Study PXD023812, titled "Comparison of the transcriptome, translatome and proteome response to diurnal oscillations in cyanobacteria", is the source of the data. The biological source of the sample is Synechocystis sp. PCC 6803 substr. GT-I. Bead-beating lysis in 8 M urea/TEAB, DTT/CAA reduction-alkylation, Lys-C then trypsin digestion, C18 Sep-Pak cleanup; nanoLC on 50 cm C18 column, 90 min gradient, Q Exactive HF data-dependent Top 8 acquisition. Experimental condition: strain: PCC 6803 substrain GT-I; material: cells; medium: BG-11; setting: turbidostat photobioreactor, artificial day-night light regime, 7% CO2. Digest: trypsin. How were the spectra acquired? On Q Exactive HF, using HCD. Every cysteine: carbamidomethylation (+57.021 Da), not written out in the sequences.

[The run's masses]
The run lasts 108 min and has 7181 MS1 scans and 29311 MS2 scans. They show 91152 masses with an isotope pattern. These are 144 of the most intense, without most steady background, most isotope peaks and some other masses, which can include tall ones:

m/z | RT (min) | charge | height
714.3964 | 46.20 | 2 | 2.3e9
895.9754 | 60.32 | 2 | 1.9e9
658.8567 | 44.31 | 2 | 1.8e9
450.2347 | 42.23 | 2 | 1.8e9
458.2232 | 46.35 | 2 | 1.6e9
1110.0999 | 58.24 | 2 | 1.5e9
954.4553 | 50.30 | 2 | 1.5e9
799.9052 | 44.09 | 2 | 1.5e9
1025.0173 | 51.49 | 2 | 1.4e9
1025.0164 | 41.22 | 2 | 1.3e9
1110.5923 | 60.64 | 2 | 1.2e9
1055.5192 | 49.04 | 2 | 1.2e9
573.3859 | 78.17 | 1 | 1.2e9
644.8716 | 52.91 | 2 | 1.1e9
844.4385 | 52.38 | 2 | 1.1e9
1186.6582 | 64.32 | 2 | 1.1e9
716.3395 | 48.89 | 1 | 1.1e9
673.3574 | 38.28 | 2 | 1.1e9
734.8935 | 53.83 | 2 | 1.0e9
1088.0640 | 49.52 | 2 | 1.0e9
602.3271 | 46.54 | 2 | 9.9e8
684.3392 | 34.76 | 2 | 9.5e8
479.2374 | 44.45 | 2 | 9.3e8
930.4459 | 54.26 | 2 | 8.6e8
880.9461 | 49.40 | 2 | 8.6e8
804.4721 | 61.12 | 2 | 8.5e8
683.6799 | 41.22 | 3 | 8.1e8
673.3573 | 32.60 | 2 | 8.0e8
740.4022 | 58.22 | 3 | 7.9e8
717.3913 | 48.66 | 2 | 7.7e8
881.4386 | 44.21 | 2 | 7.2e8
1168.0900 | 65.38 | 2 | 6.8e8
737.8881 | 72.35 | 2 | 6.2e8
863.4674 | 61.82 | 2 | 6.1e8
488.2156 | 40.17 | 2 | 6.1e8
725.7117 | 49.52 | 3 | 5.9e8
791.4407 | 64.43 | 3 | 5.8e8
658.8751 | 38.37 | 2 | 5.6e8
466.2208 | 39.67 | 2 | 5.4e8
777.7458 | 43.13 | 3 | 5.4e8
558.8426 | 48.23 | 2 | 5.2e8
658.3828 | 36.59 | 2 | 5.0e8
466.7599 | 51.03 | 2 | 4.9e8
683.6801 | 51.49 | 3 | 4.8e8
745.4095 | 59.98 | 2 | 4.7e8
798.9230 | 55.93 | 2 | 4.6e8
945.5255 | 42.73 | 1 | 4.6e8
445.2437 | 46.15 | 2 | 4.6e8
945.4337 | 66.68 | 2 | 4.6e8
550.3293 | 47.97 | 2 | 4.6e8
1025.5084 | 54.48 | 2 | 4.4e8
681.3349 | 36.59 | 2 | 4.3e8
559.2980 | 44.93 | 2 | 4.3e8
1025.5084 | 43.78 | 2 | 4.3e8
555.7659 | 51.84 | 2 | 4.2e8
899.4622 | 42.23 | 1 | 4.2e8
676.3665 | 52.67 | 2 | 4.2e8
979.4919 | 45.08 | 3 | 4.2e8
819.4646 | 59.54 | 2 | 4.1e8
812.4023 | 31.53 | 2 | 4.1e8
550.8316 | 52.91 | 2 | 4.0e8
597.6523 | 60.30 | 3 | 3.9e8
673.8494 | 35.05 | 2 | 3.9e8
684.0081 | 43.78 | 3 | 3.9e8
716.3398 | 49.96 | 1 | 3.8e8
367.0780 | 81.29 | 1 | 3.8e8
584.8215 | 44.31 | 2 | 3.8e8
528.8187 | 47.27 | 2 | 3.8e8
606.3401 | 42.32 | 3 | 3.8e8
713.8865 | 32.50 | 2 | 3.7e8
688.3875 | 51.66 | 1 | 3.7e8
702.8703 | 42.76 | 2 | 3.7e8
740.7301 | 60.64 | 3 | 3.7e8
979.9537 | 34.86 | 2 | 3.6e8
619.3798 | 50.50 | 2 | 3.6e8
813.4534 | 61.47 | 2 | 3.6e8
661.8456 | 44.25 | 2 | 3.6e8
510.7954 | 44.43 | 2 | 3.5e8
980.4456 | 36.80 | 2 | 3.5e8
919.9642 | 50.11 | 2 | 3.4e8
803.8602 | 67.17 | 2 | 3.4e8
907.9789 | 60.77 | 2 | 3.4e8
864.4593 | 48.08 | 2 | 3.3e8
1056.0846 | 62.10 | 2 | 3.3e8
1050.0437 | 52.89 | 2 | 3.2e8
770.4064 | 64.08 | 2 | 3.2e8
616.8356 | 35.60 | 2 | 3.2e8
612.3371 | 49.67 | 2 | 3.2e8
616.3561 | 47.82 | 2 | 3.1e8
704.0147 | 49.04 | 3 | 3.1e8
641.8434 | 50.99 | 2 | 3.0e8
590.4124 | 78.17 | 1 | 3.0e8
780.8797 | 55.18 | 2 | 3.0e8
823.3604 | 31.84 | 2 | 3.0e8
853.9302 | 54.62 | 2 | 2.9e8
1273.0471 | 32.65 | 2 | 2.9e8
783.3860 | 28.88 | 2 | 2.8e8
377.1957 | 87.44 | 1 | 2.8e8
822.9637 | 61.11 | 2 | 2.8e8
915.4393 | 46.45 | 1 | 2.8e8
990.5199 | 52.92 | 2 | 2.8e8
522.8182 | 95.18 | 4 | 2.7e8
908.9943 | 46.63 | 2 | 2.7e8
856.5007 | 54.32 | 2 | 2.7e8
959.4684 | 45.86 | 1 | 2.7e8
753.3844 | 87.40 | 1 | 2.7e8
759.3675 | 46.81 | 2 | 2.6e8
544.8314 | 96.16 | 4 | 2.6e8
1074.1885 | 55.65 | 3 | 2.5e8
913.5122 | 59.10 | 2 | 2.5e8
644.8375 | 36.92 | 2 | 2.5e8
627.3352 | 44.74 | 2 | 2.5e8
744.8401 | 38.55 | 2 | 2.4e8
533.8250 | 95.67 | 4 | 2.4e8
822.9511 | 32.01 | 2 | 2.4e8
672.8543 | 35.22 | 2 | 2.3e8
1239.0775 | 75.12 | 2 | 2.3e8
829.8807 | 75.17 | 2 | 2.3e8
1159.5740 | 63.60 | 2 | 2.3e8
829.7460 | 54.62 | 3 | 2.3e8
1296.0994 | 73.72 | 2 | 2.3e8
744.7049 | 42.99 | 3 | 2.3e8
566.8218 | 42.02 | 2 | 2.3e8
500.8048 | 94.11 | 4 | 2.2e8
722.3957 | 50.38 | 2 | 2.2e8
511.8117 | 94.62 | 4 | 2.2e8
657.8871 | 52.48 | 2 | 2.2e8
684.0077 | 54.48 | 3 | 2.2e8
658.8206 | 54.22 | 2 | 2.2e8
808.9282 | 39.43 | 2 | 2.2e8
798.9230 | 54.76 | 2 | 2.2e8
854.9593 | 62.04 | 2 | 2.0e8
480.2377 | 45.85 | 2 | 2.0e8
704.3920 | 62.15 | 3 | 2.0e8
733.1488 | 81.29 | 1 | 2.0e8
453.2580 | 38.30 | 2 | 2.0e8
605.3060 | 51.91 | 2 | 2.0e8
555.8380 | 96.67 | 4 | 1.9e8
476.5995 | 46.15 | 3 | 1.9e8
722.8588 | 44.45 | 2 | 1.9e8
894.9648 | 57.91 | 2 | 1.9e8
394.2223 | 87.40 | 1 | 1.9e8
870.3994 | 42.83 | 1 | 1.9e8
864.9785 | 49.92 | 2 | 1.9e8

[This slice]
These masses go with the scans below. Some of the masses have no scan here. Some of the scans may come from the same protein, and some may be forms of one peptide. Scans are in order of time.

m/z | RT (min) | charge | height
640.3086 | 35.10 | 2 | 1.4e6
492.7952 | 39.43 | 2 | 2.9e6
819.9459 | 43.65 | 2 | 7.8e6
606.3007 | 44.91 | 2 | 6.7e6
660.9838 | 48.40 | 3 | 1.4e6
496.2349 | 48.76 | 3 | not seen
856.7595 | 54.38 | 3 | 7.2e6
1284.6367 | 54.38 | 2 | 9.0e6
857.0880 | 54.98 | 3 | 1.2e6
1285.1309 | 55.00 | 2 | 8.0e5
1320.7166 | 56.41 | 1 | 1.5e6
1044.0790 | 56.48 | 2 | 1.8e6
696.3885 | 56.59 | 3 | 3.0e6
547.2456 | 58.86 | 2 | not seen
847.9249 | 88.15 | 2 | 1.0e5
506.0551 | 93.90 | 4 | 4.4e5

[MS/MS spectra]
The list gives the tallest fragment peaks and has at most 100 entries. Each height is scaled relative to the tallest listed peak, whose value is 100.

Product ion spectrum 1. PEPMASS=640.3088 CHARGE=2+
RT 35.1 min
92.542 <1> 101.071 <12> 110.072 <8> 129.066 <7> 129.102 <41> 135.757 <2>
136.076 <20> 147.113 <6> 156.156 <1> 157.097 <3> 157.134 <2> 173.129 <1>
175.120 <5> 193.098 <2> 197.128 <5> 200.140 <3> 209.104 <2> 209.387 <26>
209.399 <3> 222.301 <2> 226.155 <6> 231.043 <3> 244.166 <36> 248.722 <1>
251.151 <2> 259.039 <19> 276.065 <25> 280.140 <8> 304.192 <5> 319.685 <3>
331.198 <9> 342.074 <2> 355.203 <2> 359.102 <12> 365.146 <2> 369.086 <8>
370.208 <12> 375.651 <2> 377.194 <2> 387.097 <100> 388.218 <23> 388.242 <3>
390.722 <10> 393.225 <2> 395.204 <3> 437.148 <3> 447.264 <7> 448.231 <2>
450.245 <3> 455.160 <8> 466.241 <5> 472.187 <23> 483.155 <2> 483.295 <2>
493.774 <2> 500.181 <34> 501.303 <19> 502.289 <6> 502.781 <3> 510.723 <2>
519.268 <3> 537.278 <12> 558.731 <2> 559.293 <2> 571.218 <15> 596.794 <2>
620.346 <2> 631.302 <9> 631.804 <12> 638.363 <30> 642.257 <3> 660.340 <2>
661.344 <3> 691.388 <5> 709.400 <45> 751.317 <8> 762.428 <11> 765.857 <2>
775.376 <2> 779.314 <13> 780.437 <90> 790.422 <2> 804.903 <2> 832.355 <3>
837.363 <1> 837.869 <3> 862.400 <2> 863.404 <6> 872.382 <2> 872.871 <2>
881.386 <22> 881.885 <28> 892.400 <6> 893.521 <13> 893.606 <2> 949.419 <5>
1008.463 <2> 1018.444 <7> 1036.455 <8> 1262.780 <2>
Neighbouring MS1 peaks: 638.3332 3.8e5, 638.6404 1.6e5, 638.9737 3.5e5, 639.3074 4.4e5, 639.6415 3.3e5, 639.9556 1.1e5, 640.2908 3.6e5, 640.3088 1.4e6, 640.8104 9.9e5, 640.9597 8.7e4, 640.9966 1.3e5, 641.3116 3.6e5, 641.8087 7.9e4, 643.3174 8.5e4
Interpreted peaks: 110.072 is immonium H, 129.102 is y(1)-H2O, 147.113 is y(1), 209.104 is int(AH), 226.155 is y(2)-H2O, 244.166 is y(2), 251.151 is int(HI), 276.065 is b(2), 280.140 is int(AAH), 319.685 is y(6)++, 331.198 is y(3), 355.203 is y(7)++, 359.102 is a(3), 369.086 is b(3)-H2O, 370.208 is y(4)-H2O, 387.097 is b(3), 388.218 is y(4), 390.722 is y(8)++, 393.225 is int(IAAH), 395.204 is int(HIGS), 447.264 is y(9)++, 472.187 is a(4), 483.155 is b(4)-NH3, 483.295 is y(5)-H2O, 493.774 is y(10)-H2O++, 500.181 is b(4), 501.303 is y(5), 502.781 is y(10)++, 571.218 is b(5), 620.346 is y(6)-H2O, 631.302 is prec-H2O++, 631.804 is prec-H2O++ M+1, 638.363 is y(6), 642.257 is b(6), 691.388 is y(7)-H2O, 709.400 is y(7), 751.317 is a(7), 762.428 is y(8)-H2O, 779.314 is b(7), 780.437 is y(8), 892.400 is b(8), 893.521 is y(9), 949.419 is b(9), 1008.463 is a(10), 1018.444 is b(10)-H2O, 1036.455 is b(10)
Sequence: CDQ(-17.03)IAAHIGSPK (medium)
Protein: Carboxyaminopropylagmatine dehydrogenase (slr0049, Q55131), if the peptide is right

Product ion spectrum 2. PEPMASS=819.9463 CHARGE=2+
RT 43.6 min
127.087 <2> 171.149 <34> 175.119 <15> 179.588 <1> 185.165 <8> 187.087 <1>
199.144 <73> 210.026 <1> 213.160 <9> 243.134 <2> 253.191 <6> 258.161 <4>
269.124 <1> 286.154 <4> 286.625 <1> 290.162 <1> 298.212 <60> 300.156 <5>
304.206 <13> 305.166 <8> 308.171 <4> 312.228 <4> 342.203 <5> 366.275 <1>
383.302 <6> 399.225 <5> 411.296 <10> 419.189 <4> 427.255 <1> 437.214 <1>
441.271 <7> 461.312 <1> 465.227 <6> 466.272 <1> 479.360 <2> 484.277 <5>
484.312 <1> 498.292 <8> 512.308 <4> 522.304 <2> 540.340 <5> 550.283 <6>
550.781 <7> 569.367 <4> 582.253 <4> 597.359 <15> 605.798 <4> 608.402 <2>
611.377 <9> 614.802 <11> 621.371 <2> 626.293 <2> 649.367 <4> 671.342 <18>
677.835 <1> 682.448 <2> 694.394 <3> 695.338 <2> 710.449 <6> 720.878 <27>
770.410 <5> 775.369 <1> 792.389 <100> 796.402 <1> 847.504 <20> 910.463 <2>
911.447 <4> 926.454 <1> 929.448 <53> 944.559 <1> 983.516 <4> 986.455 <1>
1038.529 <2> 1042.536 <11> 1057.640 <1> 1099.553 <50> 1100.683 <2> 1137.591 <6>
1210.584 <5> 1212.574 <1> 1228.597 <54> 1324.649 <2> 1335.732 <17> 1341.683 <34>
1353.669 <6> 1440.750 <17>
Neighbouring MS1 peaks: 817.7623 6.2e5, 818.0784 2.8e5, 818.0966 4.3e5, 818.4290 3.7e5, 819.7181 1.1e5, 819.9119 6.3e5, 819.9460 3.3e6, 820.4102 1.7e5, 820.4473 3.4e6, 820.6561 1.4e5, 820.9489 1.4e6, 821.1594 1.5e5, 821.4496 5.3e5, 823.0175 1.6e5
Interpreted peaks: 171.149 is a(2), 175.119 is y(1), 185.165 is int(VI-CO), 199.144 is b(2), 213.160 is int(VI), 243.134 is int(IE), 286.154 is y(2)-H2O, 298.212 is b(3), 300.156 is int(IEG), 308.171 is int(GLH), 312.228 is int(VVI), 342.203 is int(VIE), 383.302 is a(4), 399.225 is int(VIEG), 411.296 is b(4), 419.189 is y(3), 437.214 is int(EGLH), 441.271 is int(VVIE), 465.227 is y(7)++, 540.340 is b(5), 550.283 is y(9)++, 550.781 is y(9)++ M+1, 569.367 is a(6), 582.253 is y(4), 597.359 is b(6), 605.798 is y(10)-H2O++, 614.802 is y(10)++, 671.342 is y(11)++, 682.448 is a(7), 695.338 is y(5), 710.449 is b(7), 720.878 is y(12)++, 770.410 is y(13)++, 775.369 is y(6)-NH3, 792.389 is y(6), 847.504 is b(8), 929.448 is y(7), 944.559 is b(9), 1042.536 is y(8), 1057.640 is b(10), 1099.553 is y(9), 1210.584 is y(10)-H2O, 1228.597 is y(10), 1324.649 is y(11)-NH3, 1335.732 is b(12), 1341.683 is y(11), 1440.750 is y(12)
Sequence: VVVIEGLHPLYDER (high)
Protein: Phosphoribulokinase (prk, P37101)

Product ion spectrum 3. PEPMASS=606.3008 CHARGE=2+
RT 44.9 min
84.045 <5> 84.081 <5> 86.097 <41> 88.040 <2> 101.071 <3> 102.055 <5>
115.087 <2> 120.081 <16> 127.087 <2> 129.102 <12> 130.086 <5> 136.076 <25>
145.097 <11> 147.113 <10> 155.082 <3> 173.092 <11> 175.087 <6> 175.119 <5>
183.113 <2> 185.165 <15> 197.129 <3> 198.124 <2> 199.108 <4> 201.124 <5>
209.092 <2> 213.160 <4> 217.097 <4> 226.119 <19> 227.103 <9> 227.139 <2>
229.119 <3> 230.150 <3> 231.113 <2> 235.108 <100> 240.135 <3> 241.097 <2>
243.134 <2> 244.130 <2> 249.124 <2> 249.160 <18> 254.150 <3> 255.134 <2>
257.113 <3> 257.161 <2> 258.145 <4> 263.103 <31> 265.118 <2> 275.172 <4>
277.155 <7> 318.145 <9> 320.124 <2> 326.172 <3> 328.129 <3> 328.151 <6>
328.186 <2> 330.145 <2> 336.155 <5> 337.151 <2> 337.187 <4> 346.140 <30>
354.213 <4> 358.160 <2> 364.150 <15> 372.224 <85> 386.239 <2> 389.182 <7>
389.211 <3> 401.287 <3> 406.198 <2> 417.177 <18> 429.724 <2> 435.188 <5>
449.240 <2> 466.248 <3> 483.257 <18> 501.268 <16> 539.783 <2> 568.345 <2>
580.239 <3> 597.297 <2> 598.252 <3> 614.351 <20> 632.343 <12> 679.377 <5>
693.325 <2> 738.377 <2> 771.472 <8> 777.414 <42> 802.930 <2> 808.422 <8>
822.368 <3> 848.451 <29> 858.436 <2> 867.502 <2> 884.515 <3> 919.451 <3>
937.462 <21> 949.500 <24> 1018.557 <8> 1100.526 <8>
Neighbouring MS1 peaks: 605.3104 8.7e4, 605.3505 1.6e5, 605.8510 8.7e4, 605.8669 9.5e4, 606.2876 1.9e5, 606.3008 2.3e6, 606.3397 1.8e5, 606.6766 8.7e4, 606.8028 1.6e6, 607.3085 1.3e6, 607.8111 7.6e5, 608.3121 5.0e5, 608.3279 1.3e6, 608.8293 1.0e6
Interpreted peaks: 84.045 is immonium E-H2O, 84.081 is immonium K-NH3, 86.097 is immonium L/I, 88.040 is a(1), 101.071 is immonium Q, 102.055 is immonium E, 120.081 is immonium F, 129.102 is y(1)-H2O, 130.086 is y(1)-NH3, 136.076 is immonium Y, 145.097 is int(TA-CO), 147.113 is y(1), 155.082 is int(TA-H2O), 173.092 is int(TA), 198.124 is int(PQ-CO), 199.108 is int(EP-CO), 209.092 is int(EP-H2O), 226.119 is int(PQ), 227.103 is int(EP), 231.113 is int(FT-H2O), 235.108 is a(2), 243.134 is int(IE), 249.124 is int(FT), 249.160 is int(YI-CO), 257.161 is y(2)-H2O, 258.145 is y(2)-NH3, 263.103 is b(2), 275.172 is y(2), 277.155 is int(YI), 336.155 is a(3), 346.140 is b(3)-H2O, 354.213 is y(3)-H2O, 364.150 is b(3), 372.224 is y(3), 389.211 is y(6)++, 406.198 is int(YIE), 417.177 is b(4)-H2O, 435.188 is b(4), 449.240 is int(TAYI), 466.248 is y(8)-H2O++, 483.257 is y(4)-H2O, 501.268 is y(4), 539.783 is y(9)-H2O++, 580.239 is b(5)-H2O, 597.297 is prec-H2O++, 598.252 is b(5), 614.351 is y(5), 693.325 is b(6)-H2O, 777.414 is y(6), 822.368 is b(7)-H2O, 848.451 is y(7), 949.500 is y(8)
Sequence: DFTAYIEPQK (high)
Protein: Phosphoribulokinase (prk, P37101)

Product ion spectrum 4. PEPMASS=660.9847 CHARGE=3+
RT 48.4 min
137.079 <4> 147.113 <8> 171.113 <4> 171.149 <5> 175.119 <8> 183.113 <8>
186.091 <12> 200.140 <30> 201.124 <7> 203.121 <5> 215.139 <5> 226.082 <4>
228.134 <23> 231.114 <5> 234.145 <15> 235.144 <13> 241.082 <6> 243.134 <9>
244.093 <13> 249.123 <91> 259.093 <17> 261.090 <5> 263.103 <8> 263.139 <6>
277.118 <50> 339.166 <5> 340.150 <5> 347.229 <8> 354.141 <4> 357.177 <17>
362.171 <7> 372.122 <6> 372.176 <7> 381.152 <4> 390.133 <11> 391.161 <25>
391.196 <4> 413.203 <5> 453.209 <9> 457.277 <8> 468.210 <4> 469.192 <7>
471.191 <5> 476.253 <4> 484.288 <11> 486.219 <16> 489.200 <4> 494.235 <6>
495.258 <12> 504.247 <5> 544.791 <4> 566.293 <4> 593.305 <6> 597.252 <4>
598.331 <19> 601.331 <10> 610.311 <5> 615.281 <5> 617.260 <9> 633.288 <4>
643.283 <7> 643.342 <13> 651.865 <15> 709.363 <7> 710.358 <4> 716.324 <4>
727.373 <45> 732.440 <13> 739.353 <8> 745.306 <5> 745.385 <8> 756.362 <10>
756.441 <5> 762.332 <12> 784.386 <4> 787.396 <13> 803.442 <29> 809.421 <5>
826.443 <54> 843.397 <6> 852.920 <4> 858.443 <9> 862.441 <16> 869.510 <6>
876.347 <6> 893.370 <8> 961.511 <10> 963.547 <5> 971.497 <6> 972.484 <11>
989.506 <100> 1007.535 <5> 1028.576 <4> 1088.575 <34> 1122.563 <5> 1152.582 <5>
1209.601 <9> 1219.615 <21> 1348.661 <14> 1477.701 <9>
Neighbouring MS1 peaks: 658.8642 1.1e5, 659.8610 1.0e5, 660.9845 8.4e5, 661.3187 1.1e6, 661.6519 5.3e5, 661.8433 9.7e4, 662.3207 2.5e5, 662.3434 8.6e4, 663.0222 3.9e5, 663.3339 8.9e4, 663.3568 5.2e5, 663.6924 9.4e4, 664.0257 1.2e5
Interpreted peaks: 147.113 is y(1), 183.113 is int(LS-H2O), 200.140 is int(NL-CO), 201.124 is int(LS), 203.121 is int(MV-CO), 215.139 is int(LE-CO), 226.082 is int(EN-H2O), 228.134 is int(NL), 231.114 is int(MV), 234.145 is y(2), 235.144 is int(VY-CO), 241.082 is int(EE-H2O), 243.134 is int(LE), 244.093 is int(EN), 249.123 is a(2), 259.093 is int(EE), 261.090 is int(EM), 263.139 is int(VY), 277.118 is b(2), 339.166 is int(ENL-H2O), 347.229 is y(3), 357.177 is int(ENL), 372.122 is int(EEM-H2O), 372.176 is int(LEE), 381.152 is int(ENH), 390.133 is int(EEM), 391.161 is b(3), 476.253 is a(4), 484.288 is y(4), 486.219 is int(ENLE), 489.200 is int(EEMV), 494.235 is int(ENHL), 495.258 is y(8)++, 504.247 is b(4), 544.791 is y(9)++, 598.331 is y(5), 610.311 is y(10)++, 615.281 is b(5)-H2O, 633.288 is b(5), 709.363 is y(6)-H2O, 727.373 is y(6), 739.353 is y(12)++, 745.306 is b(6)-NH3, 762.332 is b(6), 809.421 is y(7)-NH3, 826.443 is y(7), 852.920 is y(14)++, 876.347 is b(7)-NH3, 893.370 is b(7), 971.497 is y(8)-H2O, 972.484 is y(8)-NH3, 989.506 is y(8), 1088.575 is y(9), 1219.615 is y(10), 1348.661 is y(11), 1477.701 is y(12)
Sequence: FENLEEMVYVENHLSK (high)
Protein: Phosphoribulokinase (prk, P37101)
Likely interfering peptide: VVDGQDAVINLAGEPISER (3+), giving 175.119 is y(1), 391.196 is y(3), 601.331 is y(5), 784.386 is b(8), 787.396 is y(7)

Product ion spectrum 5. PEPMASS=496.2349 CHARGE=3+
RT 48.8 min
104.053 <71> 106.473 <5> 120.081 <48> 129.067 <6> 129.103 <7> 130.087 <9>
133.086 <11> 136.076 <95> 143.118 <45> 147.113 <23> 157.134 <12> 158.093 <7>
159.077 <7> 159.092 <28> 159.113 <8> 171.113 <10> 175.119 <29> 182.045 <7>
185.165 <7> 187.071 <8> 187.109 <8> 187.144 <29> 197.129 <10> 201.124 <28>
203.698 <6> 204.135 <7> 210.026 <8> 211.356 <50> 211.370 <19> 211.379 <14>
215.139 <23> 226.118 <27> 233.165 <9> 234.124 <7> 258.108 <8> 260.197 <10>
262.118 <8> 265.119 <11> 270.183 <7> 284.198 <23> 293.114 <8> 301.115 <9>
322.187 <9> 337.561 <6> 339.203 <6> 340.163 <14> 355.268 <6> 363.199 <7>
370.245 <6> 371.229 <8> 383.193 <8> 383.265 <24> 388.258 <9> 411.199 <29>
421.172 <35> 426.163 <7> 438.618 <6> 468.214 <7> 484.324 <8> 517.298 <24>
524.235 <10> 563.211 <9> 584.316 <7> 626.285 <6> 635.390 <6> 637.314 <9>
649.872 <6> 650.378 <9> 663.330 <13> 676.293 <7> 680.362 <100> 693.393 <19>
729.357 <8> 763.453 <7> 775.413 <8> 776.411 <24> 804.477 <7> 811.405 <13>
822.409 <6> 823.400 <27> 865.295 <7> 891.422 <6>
Interpreted peaks: 104.053 is immonium M, 120.081 is immonium F, 129.103 is y(1)-H2O, 130.087 is y(1)-NH3, 136.076 is immonium Y, 147.113 is y(1), 159.077 is a(2), 187.071 is b(2), 260.197 is y(2), 301.115 is b(3), 370.245 is y(3)-H2O, 371.229 is y(3)-NH3, 388.258 is y(3), 421.172 is int(YEQ), 517.298 is y(4), 563.211 is b(5), 663.330 is y(5)-NH3, 676.293 is b(6), 680.362 is y(5), 811.405 is y(6)
Sequence: AN(+0.98)NFDLMYEQIK (fairly high)
Protein: Phosphoribulokinase (prk, P37101)

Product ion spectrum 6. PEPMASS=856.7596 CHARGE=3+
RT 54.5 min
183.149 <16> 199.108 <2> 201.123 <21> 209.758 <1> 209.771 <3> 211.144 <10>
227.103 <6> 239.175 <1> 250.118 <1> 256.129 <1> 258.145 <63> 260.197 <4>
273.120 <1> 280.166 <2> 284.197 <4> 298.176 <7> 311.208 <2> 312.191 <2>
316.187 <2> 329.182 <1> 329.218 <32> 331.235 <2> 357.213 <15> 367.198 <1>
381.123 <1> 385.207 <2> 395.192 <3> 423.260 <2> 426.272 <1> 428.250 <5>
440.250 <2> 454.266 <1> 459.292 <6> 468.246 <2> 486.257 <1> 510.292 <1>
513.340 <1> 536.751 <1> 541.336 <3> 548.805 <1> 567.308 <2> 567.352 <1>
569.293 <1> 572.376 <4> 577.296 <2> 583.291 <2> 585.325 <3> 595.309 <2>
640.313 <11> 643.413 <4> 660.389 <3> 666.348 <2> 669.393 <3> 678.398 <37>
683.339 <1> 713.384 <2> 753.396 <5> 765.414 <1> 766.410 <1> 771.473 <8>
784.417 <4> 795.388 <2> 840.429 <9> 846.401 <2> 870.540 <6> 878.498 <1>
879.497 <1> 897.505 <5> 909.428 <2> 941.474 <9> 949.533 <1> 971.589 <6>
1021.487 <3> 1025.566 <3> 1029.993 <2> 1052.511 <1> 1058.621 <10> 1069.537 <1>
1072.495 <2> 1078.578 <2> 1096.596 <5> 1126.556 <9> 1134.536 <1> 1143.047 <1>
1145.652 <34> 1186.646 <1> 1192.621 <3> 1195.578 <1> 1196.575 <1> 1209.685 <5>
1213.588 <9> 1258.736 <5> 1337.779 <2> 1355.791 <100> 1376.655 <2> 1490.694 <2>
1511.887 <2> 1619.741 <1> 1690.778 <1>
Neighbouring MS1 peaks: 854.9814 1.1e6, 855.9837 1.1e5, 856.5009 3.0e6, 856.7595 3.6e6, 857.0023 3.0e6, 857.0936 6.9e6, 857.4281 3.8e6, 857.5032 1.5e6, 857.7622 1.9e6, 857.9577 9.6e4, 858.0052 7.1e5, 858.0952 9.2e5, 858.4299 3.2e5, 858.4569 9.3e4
Interpreted peaks: 260.197 is y(2), 284.197 is b(3), 423.260 is y(3), 510.292 is b(5), 583.291 is y(4), 640.313 is y(5), 753.396 is y(6), 765.414 is b(8), 840.429 is y(7), 878.498 is b(9), 941.474 is y(8), 949.533 is b(10), 1021.487 is y(19)-NH3++, 1029.993 is y(19)++, 1052.511 is y(9)-NH3, 1069.537 is y(9), 1078.578 is b(11), 1126.556 is y(10), 1134.536 is y(21)-NH3++, 1143.047 is y(21)++, 1192.621 is b(12), 1195.578 is y(11)-H2O, 1196.575 is y(11)-H2O M+1, 1213.588 is y(11), 1376.655 is y(12), 1490.694 is y(13), 1619.741 is y(14), 1690.778 is y(15)
Sequence: AVLPEPASLAENYSGQTSIGCYIK (high)
Protein: Carboxyaminopropylagmatine dehydrogenase (slr0049, Q55131)

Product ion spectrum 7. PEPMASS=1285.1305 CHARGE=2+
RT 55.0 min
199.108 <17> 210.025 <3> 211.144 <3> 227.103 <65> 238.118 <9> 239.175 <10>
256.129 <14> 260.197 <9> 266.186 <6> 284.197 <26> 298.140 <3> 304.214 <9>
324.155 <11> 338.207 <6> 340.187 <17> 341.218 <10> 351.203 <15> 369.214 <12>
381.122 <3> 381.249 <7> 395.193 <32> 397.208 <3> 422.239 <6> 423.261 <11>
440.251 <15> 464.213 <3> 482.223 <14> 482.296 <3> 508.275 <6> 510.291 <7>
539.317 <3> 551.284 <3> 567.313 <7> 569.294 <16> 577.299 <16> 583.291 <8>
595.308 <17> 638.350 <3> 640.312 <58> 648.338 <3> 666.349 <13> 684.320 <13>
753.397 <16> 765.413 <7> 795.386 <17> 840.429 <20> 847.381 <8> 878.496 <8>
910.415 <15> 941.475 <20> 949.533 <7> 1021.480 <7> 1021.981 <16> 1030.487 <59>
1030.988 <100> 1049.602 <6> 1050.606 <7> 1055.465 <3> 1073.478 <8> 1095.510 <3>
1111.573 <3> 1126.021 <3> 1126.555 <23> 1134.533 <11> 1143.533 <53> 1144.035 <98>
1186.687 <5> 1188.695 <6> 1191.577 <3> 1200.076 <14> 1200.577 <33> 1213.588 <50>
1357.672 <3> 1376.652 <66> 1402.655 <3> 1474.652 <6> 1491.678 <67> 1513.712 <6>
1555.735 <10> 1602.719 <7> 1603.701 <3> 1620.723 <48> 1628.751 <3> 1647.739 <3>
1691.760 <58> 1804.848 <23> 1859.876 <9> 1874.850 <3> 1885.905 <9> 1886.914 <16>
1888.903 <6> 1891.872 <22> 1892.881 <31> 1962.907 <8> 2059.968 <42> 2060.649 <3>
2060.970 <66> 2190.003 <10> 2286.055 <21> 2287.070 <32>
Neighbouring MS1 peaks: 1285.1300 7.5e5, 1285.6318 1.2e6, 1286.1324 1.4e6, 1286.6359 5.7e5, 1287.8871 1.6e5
Compared with scan 6, the neutral mass is about 0.99 Da heavier. Shared peaks include scan 6's y(4), y(5), y(6), y(7), y(8), y(10), y(11) and y(12). Shifted by that mass, divided by the ion's charge: that scan's y(13) to 1491.678, y(14) to 1620.723, y(15) to 1691.760, y(19)++ to 1030.487, y(21)++ to 1143.533.
Interpreted peaks: 199.108 is int(PE-CO), 211.144 is int(LP), 227.103 is int(PE), 238.118 is int(PAS-H2O), 256.129 is int(PAS), 260.197 is y(2), 266.186 is b(3)-H2O, 284.197 is b(3), 298.140 is int(EPA), 324.155 is int(PEP), 340.187 is int(LPE), 369.214 is int(PASL), 381.122 is int(GCY), 381.249 is b(4), 395.193 is int(PEPA), 423.261 is y(3), 440.251 is int(PASLA), 482.223 is int(PEPAS), 482.296 is a(5), 510.291 is b(5), 569.294 is int(PASLAE), 583.291 is y(4), 595.308 is int(PEPASL), 640.312 is y(5), 753.397 is y(6), 765.413 is b(8), 840.429 is y(7), 878.496 is b(9), 941.475 is y(8), 949.533 is b(10), 1021.480 is y(19)-H2O++, 1021.981 is y(19)-NH3++, 1030.487 is y(19)++, 1030.988 is y(19)++ M+1, 1126.555 is y(10), 1134.533 is y(21)-H2O++, 1143.533 is y(21)++, 1144.035 is y(21)++ M+1, 1200.076 is y(22)++, 1200.577 is y(22)++ M+1, 1213.588 is y(11), 1376.652 is y(12), 1474.652 is y(13)-NH3, 1491.678 is y(13), 1602.719 is y(14)-H2O, 1603.701 is y(14)-NH3, 1620.723 is y(14), 1691.760 is y(15), 1804.848 is y(16), 1874.850 is y(17)-NH3, 1891.872 is y(17), 1892.881 is y(17) M+1, 1962.907 is y(18), 2059.968 is y(19), 2060.970 is y(19) M+1, 2286.055 is y(21), 2287.070 is y(21) M+1
Sequence: AVLPEPASLAEN(+0.98)YSGQTSIGCYIK (high)
Protein: Carboxyaminopropylagmatine dehydrogenase (slr0049, Q55131)

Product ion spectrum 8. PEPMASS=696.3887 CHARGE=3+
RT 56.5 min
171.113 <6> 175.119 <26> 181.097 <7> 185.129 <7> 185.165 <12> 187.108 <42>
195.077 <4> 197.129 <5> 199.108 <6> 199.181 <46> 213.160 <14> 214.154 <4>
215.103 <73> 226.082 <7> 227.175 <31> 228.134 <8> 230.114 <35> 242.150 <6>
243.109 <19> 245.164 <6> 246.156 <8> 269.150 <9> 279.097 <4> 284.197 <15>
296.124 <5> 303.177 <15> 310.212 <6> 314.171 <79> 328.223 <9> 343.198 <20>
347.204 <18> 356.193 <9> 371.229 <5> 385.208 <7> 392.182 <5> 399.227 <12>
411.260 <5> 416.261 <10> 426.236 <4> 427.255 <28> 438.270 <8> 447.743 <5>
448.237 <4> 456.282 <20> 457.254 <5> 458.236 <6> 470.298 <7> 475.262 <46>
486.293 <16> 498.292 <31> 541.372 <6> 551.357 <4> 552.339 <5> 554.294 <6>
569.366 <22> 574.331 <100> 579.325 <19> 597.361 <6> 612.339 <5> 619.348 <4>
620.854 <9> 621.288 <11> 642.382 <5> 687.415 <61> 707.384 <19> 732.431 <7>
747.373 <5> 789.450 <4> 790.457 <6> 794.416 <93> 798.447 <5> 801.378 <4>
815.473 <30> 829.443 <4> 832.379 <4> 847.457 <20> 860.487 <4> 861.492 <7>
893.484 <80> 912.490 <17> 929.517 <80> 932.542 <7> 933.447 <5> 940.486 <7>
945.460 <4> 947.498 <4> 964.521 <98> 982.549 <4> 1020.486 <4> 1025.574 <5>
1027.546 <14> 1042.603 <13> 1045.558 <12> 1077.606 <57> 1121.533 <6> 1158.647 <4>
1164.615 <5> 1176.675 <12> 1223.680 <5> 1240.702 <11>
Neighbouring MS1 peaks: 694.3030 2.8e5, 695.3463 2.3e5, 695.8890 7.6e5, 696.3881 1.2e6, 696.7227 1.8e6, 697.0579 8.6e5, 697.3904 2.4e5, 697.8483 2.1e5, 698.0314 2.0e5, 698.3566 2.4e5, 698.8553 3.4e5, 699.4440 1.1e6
Interpreted peaks: 175.119 is y(1), 199.181 is a(2), 227.175 is b(2), 246.156 is y(2), 310.212 is b(3)-H2O, 328.223 is b(3), 343.198 is int(ITQ), 347.204 is y(3), 356.193 is int(INQ), 392.182 is int(IYD), 426.236 is int(PTIN), 438.270 is b(4)-H2O, 456.282 is b(4), 457.254 is y(4)-H2O, 458.236 is y(4)-NH3, 475.262 is y(4), 541.372 is a(5), 551.357 is b(5)-H2O, 552.339 is b(5)-NH3, 554.294 is int(PTINQ), 569.366 is b(5), 574.331 is y(5), 612.339 is y(11)-NH3++, 620.854 is y(11)++, 687.415 is y(6), 732.431 is b(6), 798.447 is y(7)-NH3, 815.473 is y(7), 829.443 is b(7)-H2O, 847.457 is b(7), 912.490 is y(8)-NH3, 929.517 is y(8), 1025.574 is y(9)-NH3, 1027.546 is b(9)-H2O, 1042.603 is y(9), 1045.558 is b(9), 1158.647 is b(10), 1223.680 is y(11)-NH3, 1240.702 is y(11)
Sequence: LITQIYDPTINQLVQTAR (high)
Protein: NAD(P)H-quinone oxidoreductase chain 4-1 (ndhD1, P32421)
Likely interfering peptide: DVVLAVSQYLQR (2+), giving 215.103 is b(2), 303.177 is y(2), 314.171 is b(3), 416.261 is y(3), 427.255 is b(4), 498.292 is b(5), 579.325 is y(4), 597.361 is b(6), 707.384 is y(5), 794.416 is y(6), 893.484 is y(7), 964.521 is y(8), 1077.606 is y(9), 1176.675 is y(10)

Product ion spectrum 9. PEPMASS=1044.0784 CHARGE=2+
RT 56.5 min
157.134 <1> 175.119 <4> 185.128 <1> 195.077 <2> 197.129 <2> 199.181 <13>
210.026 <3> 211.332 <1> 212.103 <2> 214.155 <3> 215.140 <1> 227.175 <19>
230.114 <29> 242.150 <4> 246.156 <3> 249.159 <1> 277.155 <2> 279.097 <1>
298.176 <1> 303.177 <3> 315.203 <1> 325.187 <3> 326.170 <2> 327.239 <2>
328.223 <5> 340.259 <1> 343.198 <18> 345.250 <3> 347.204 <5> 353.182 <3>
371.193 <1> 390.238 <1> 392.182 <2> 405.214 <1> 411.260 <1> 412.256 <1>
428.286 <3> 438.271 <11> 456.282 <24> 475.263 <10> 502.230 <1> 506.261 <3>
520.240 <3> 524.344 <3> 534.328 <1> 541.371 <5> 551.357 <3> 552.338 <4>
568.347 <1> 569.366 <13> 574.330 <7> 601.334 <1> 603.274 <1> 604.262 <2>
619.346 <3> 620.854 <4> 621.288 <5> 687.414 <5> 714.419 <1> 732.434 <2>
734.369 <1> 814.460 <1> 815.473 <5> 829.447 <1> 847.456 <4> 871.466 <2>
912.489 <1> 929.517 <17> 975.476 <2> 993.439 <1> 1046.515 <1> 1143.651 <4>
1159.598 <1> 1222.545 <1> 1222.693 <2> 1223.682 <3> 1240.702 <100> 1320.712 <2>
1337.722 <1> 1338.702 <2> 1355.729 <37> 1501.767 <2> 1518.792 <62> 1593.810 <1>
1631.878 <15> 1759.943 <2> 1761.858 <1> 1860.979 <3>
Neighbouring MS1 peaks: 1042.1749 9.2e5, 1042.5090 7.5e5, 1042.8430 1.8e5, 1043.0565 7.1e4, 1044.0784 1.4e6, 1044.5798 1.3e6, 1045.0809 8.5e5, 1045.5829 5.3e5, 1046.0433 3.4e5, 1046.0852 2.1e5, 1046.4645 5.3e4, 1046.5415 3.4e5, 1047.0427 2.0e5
The same neutral mass as scan 8, at another charge and at about the same time. Recurring here: scan 8's y(3), y(4), y(5), y(6), y(7), y(8), y(11) and y(11)++.
Interpreted peaks: 175.119 is y(1), 197.129 is int(IT-H2O), 199.181 is a(2), 212.103 is int(TQ-H2O), 214.155 is int(QI-CO), 215.140 is int(IT), 227.175 is b(2), 230.114 is int(TQ), 242.150 is int(QI), 246.156 is y(2), 249.159 is int(IY-CO), 277.155 is int(IY), 279.097 is int(YD), 325.187 is int(ITQ-H2O), 328.223 is b(3), 343.198 is int(ITQ), 347.204 is y(3), 392.182 is int(IYD), 405.214 is int(QIY), 428.286 is a(4), 438.271 is b(4)-H2O, 456.282 is b(4), 475.263 is y(4), 506.261 is int(TQIY), 520.240 is int(QIYD), 541.371 is a(5), 551.357 is b(5)-H2O, 552.338 is b(5)-NH3, 569.366 is b(5), 574.330 is y(5), 620.854 is y(11)++, 687.414 is y(6), 714.419 is b(6)-H2O, 732.434 is b(6), 815.473 is y(7), 829.447 is b(7)-H2O, 847.456 is b(7), 871.466 is y(15)-H2O++, 912.489 is y(8)-NH3, 929.517 is y(8), 1143.651 is y(10), 1222.693 is y(11)-H2O, 1223.682 is y(11)-NH3, 1240.702 is y(11), 1337.722 is y(12)-H2O, 1338.702 is y(12)-NH3, 1355.729 is y(12), 1501.767 is y(13)-NH3, 1518.792 is y(13), 1631.878 is y(14), 1759.943 is y(15), 1860.979 is y(16)
Sequence: LITQIYDPTINQLVQTAR (high)
Protein: NAD(P)H-quinone oxidoreductase chain 4-1 (ndhD1, P32421)

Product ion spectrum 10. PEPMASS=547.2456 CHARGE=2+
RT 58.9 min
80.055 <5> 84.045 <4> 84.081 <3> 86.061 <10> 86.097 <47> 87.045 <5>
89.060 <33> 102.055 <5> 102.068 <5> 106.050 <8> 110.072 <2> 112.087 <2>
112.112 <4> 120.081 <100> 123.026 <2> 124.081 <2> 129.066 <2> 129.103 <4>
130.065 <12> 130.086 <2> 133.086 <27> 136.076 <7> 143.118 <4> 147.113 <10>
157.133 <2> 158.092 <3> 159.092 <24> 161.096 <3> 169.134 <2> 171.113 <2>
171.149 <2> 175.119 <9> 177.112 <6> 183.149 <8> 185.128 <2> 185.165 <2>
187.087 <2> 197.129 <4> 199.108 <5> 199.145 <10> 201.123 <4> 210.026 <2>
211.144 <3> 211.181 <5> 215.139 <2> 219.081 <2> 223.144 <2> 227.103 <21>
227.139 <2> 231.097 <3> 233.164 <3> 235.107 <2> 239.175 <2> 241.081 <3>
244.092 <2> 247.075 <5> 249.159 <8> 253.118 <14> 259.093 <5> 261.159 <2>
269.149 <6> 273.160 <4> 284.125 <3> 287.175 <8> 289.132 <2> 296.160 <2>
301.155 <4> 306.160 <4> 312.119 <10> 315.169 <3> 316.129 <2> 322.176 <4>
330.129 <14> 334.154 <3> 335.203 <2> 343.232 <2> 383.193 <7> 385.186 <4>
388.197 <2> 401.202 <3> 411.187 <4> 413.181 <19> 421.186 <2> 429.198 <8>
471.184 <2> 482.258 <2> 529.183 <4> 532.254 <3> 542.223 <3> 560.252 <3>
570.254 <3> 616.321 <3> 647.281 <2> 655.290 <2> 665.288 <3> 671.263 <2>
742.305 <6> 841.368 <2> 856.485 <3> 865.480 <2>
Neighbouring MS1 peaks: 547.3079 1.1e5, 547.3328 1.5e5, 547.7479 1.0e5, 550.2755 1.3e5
Interpreted peaks: 84.045 is immonium E-H2O, 102.055 is a(1), 106.050 is y(1), 120.081 is immonium F, 159.092 is immonium W, 231.097 is a(2), 235.107 is y(2)-H2O, 241.081 is b(2)-H2O, 253.118 is y(2), 259.093 is b(2), 312.119 is b(3)-H2O, 330.129 is b(3), 401.202 is a(4), 411.187 is b(4)-H2O, 413.181 is int(PEW), 421.186 is y(3)-H2O, 429.198 is b(4), 560.252 is int(PEWF), 647.281 is y(5)-H2O, 655.290 is b(6), 665.288 is y(5), 841.368 is b(7)
Sequence: EEAVPEWFS (high)
Protein: Sll0185 protein (sll0185, Q55770)

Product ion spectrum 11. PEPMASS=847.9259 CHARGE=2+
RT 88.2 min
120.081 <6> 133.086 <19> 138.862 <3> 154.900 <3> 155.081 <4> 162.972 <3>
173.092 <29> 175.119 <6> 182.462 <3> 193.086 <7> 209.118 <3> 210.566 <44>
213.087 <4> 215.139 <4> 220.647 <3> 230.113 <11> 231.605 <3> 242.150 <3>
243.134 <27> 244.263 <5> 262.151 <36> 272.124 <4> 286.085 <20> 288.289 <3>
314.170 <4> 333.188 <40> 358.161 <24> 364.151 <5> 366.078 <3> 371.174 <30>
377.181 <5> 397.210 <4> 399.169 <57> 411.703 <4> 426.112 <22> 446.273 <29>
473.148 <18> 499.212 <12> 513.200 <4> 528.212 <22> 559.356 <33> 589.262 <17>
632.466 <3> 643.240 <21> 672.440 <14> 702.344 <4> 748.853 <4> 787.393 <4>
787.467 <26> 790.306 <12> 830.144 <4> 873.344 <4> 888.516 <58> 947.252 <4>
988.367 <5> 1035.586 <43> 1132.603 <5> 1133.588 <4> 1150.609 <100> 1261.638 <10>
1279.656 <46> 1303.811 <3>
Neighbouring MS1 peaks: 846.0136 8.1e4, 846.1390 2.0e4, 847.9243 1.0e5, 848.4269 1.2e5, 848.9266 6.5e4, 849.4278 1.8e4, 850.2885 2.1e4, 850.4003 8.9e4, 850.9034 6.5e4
Interpreted peaks: 120.081 is immonium F, 175.119 is y(1), 215.139 is int(LE-CO), 243.134 is int(LE), 262.151 is y(2), 314.170 is int(ALE), 333.188 is y(3), 358.161 is int(LED), 364.151 is int(DFT), 446.273 is y(4), 559.356 is y(5), 672.440 is y(6), 787.467 is y(7), 888.516 is y(8), 1035.586 is y(9), 1132.603 is y(10)-H2O, 1133.588 is y(10)-NH3, 1150.609 is y(10), 1261.638 is y(11)-H2O, 1279.656 is y(11)
Sequence: CAALEDFTDILLASR (high)
Protein: Carboxyaminopropylagmatine dehydrogenase (slr0049, Q55131)

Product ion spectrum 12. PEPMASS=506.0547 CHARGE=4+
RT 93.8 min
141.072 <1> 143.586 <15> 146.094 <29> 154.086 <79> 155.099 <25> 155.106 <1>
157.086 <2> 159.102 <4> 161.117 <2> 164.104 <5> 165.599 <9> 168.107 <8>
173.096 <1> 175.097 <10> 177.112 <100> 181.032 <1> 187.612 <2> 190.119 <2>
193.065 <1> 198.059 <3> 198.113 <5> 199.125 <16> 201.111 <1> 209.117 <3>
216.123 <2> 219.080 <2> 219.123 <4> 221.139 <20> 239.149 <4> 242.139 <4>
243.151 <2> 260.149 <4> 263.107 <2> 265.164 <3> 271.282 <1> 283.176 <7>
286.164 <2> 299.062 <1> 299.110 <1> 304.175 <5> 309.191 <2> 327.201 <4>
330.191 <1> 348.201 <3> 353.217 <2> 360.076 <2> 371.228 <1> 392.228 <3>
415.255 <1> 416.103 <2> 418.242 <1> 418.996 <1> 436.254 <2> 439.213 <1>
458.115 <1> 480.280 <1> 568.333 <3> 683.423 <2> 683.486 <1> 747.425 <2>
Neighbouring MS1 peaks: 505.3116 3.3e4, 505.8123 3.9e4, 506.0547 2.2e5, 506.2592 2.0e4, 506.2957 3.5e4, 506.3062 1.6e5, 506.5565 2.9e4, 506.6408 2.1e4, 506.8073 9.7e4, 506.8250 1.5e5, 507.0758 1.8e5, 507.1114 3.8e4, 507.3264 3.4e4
Interpreted peaks: no ion series assigned
Sequence: no reliable match

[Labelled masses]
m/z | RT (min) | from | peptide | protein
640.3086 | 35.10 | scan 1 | CDQ(-17.03)IAAHIGSPK (uncertain) | slr0049, if the peptide is right
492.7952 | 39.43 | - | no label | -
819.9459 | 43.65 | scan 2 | VVVIEGLHPLYDER | prk
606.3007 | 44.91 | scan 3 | DFTAYIEPQK | prk
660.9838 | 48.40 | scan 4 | FENLEEMVYVENHLSK | prk
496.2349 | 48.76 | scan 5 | AN(+0.98)NFDLMYEQIK | prk
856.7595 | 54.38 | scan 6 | AVLPEPASLAENYSGQTSIGCYIK | slr0049
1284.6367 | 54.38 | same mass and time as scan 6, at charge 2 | AVLPEPASLAENYSGQTSIGCYIK | slr0049
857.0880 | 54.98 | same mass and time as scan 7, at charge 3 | AVLPEPASLAEN(+0.98)YSGQTSIGCYIK | slr0049
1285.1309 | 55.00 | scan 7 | AVLPEPASLAEN(+0.98)YSGQTSIGCYIK | slr0049
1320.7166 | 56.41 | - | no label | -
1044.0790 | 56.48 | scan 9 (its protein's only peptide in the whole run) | LITQIYDPTINQLVQTAR | ndhD1 (rests on one peptide)
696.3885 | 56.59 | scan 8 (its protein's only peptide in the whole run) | LITQIYDPTINQLVQTAR | ndhD1 (rests on one peptide)
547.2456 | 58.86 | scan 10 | EEAVPEWFS | Sll0185 protein (Q55770)
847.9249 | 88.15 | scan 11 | CAALEDFTDILLASR | slr0049
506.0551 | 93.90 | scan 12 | no label | -

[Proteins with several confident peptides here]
- Scans 2, 3, 4 and 5: 4 peptides of Phosphoribulokinase (prk, P37101). These scans cover residues 65-76, 107-120, 167-176 and 263-278 of its 332 residues.
- Scans 6, 7 and 11: 2 peptides of Carboxyaminopropylagmatine dehydrogenase (slr0049, Q55131). These scans cover residues 20-34 and 286-309 of its 398 residues. Scan 1 may belong here too.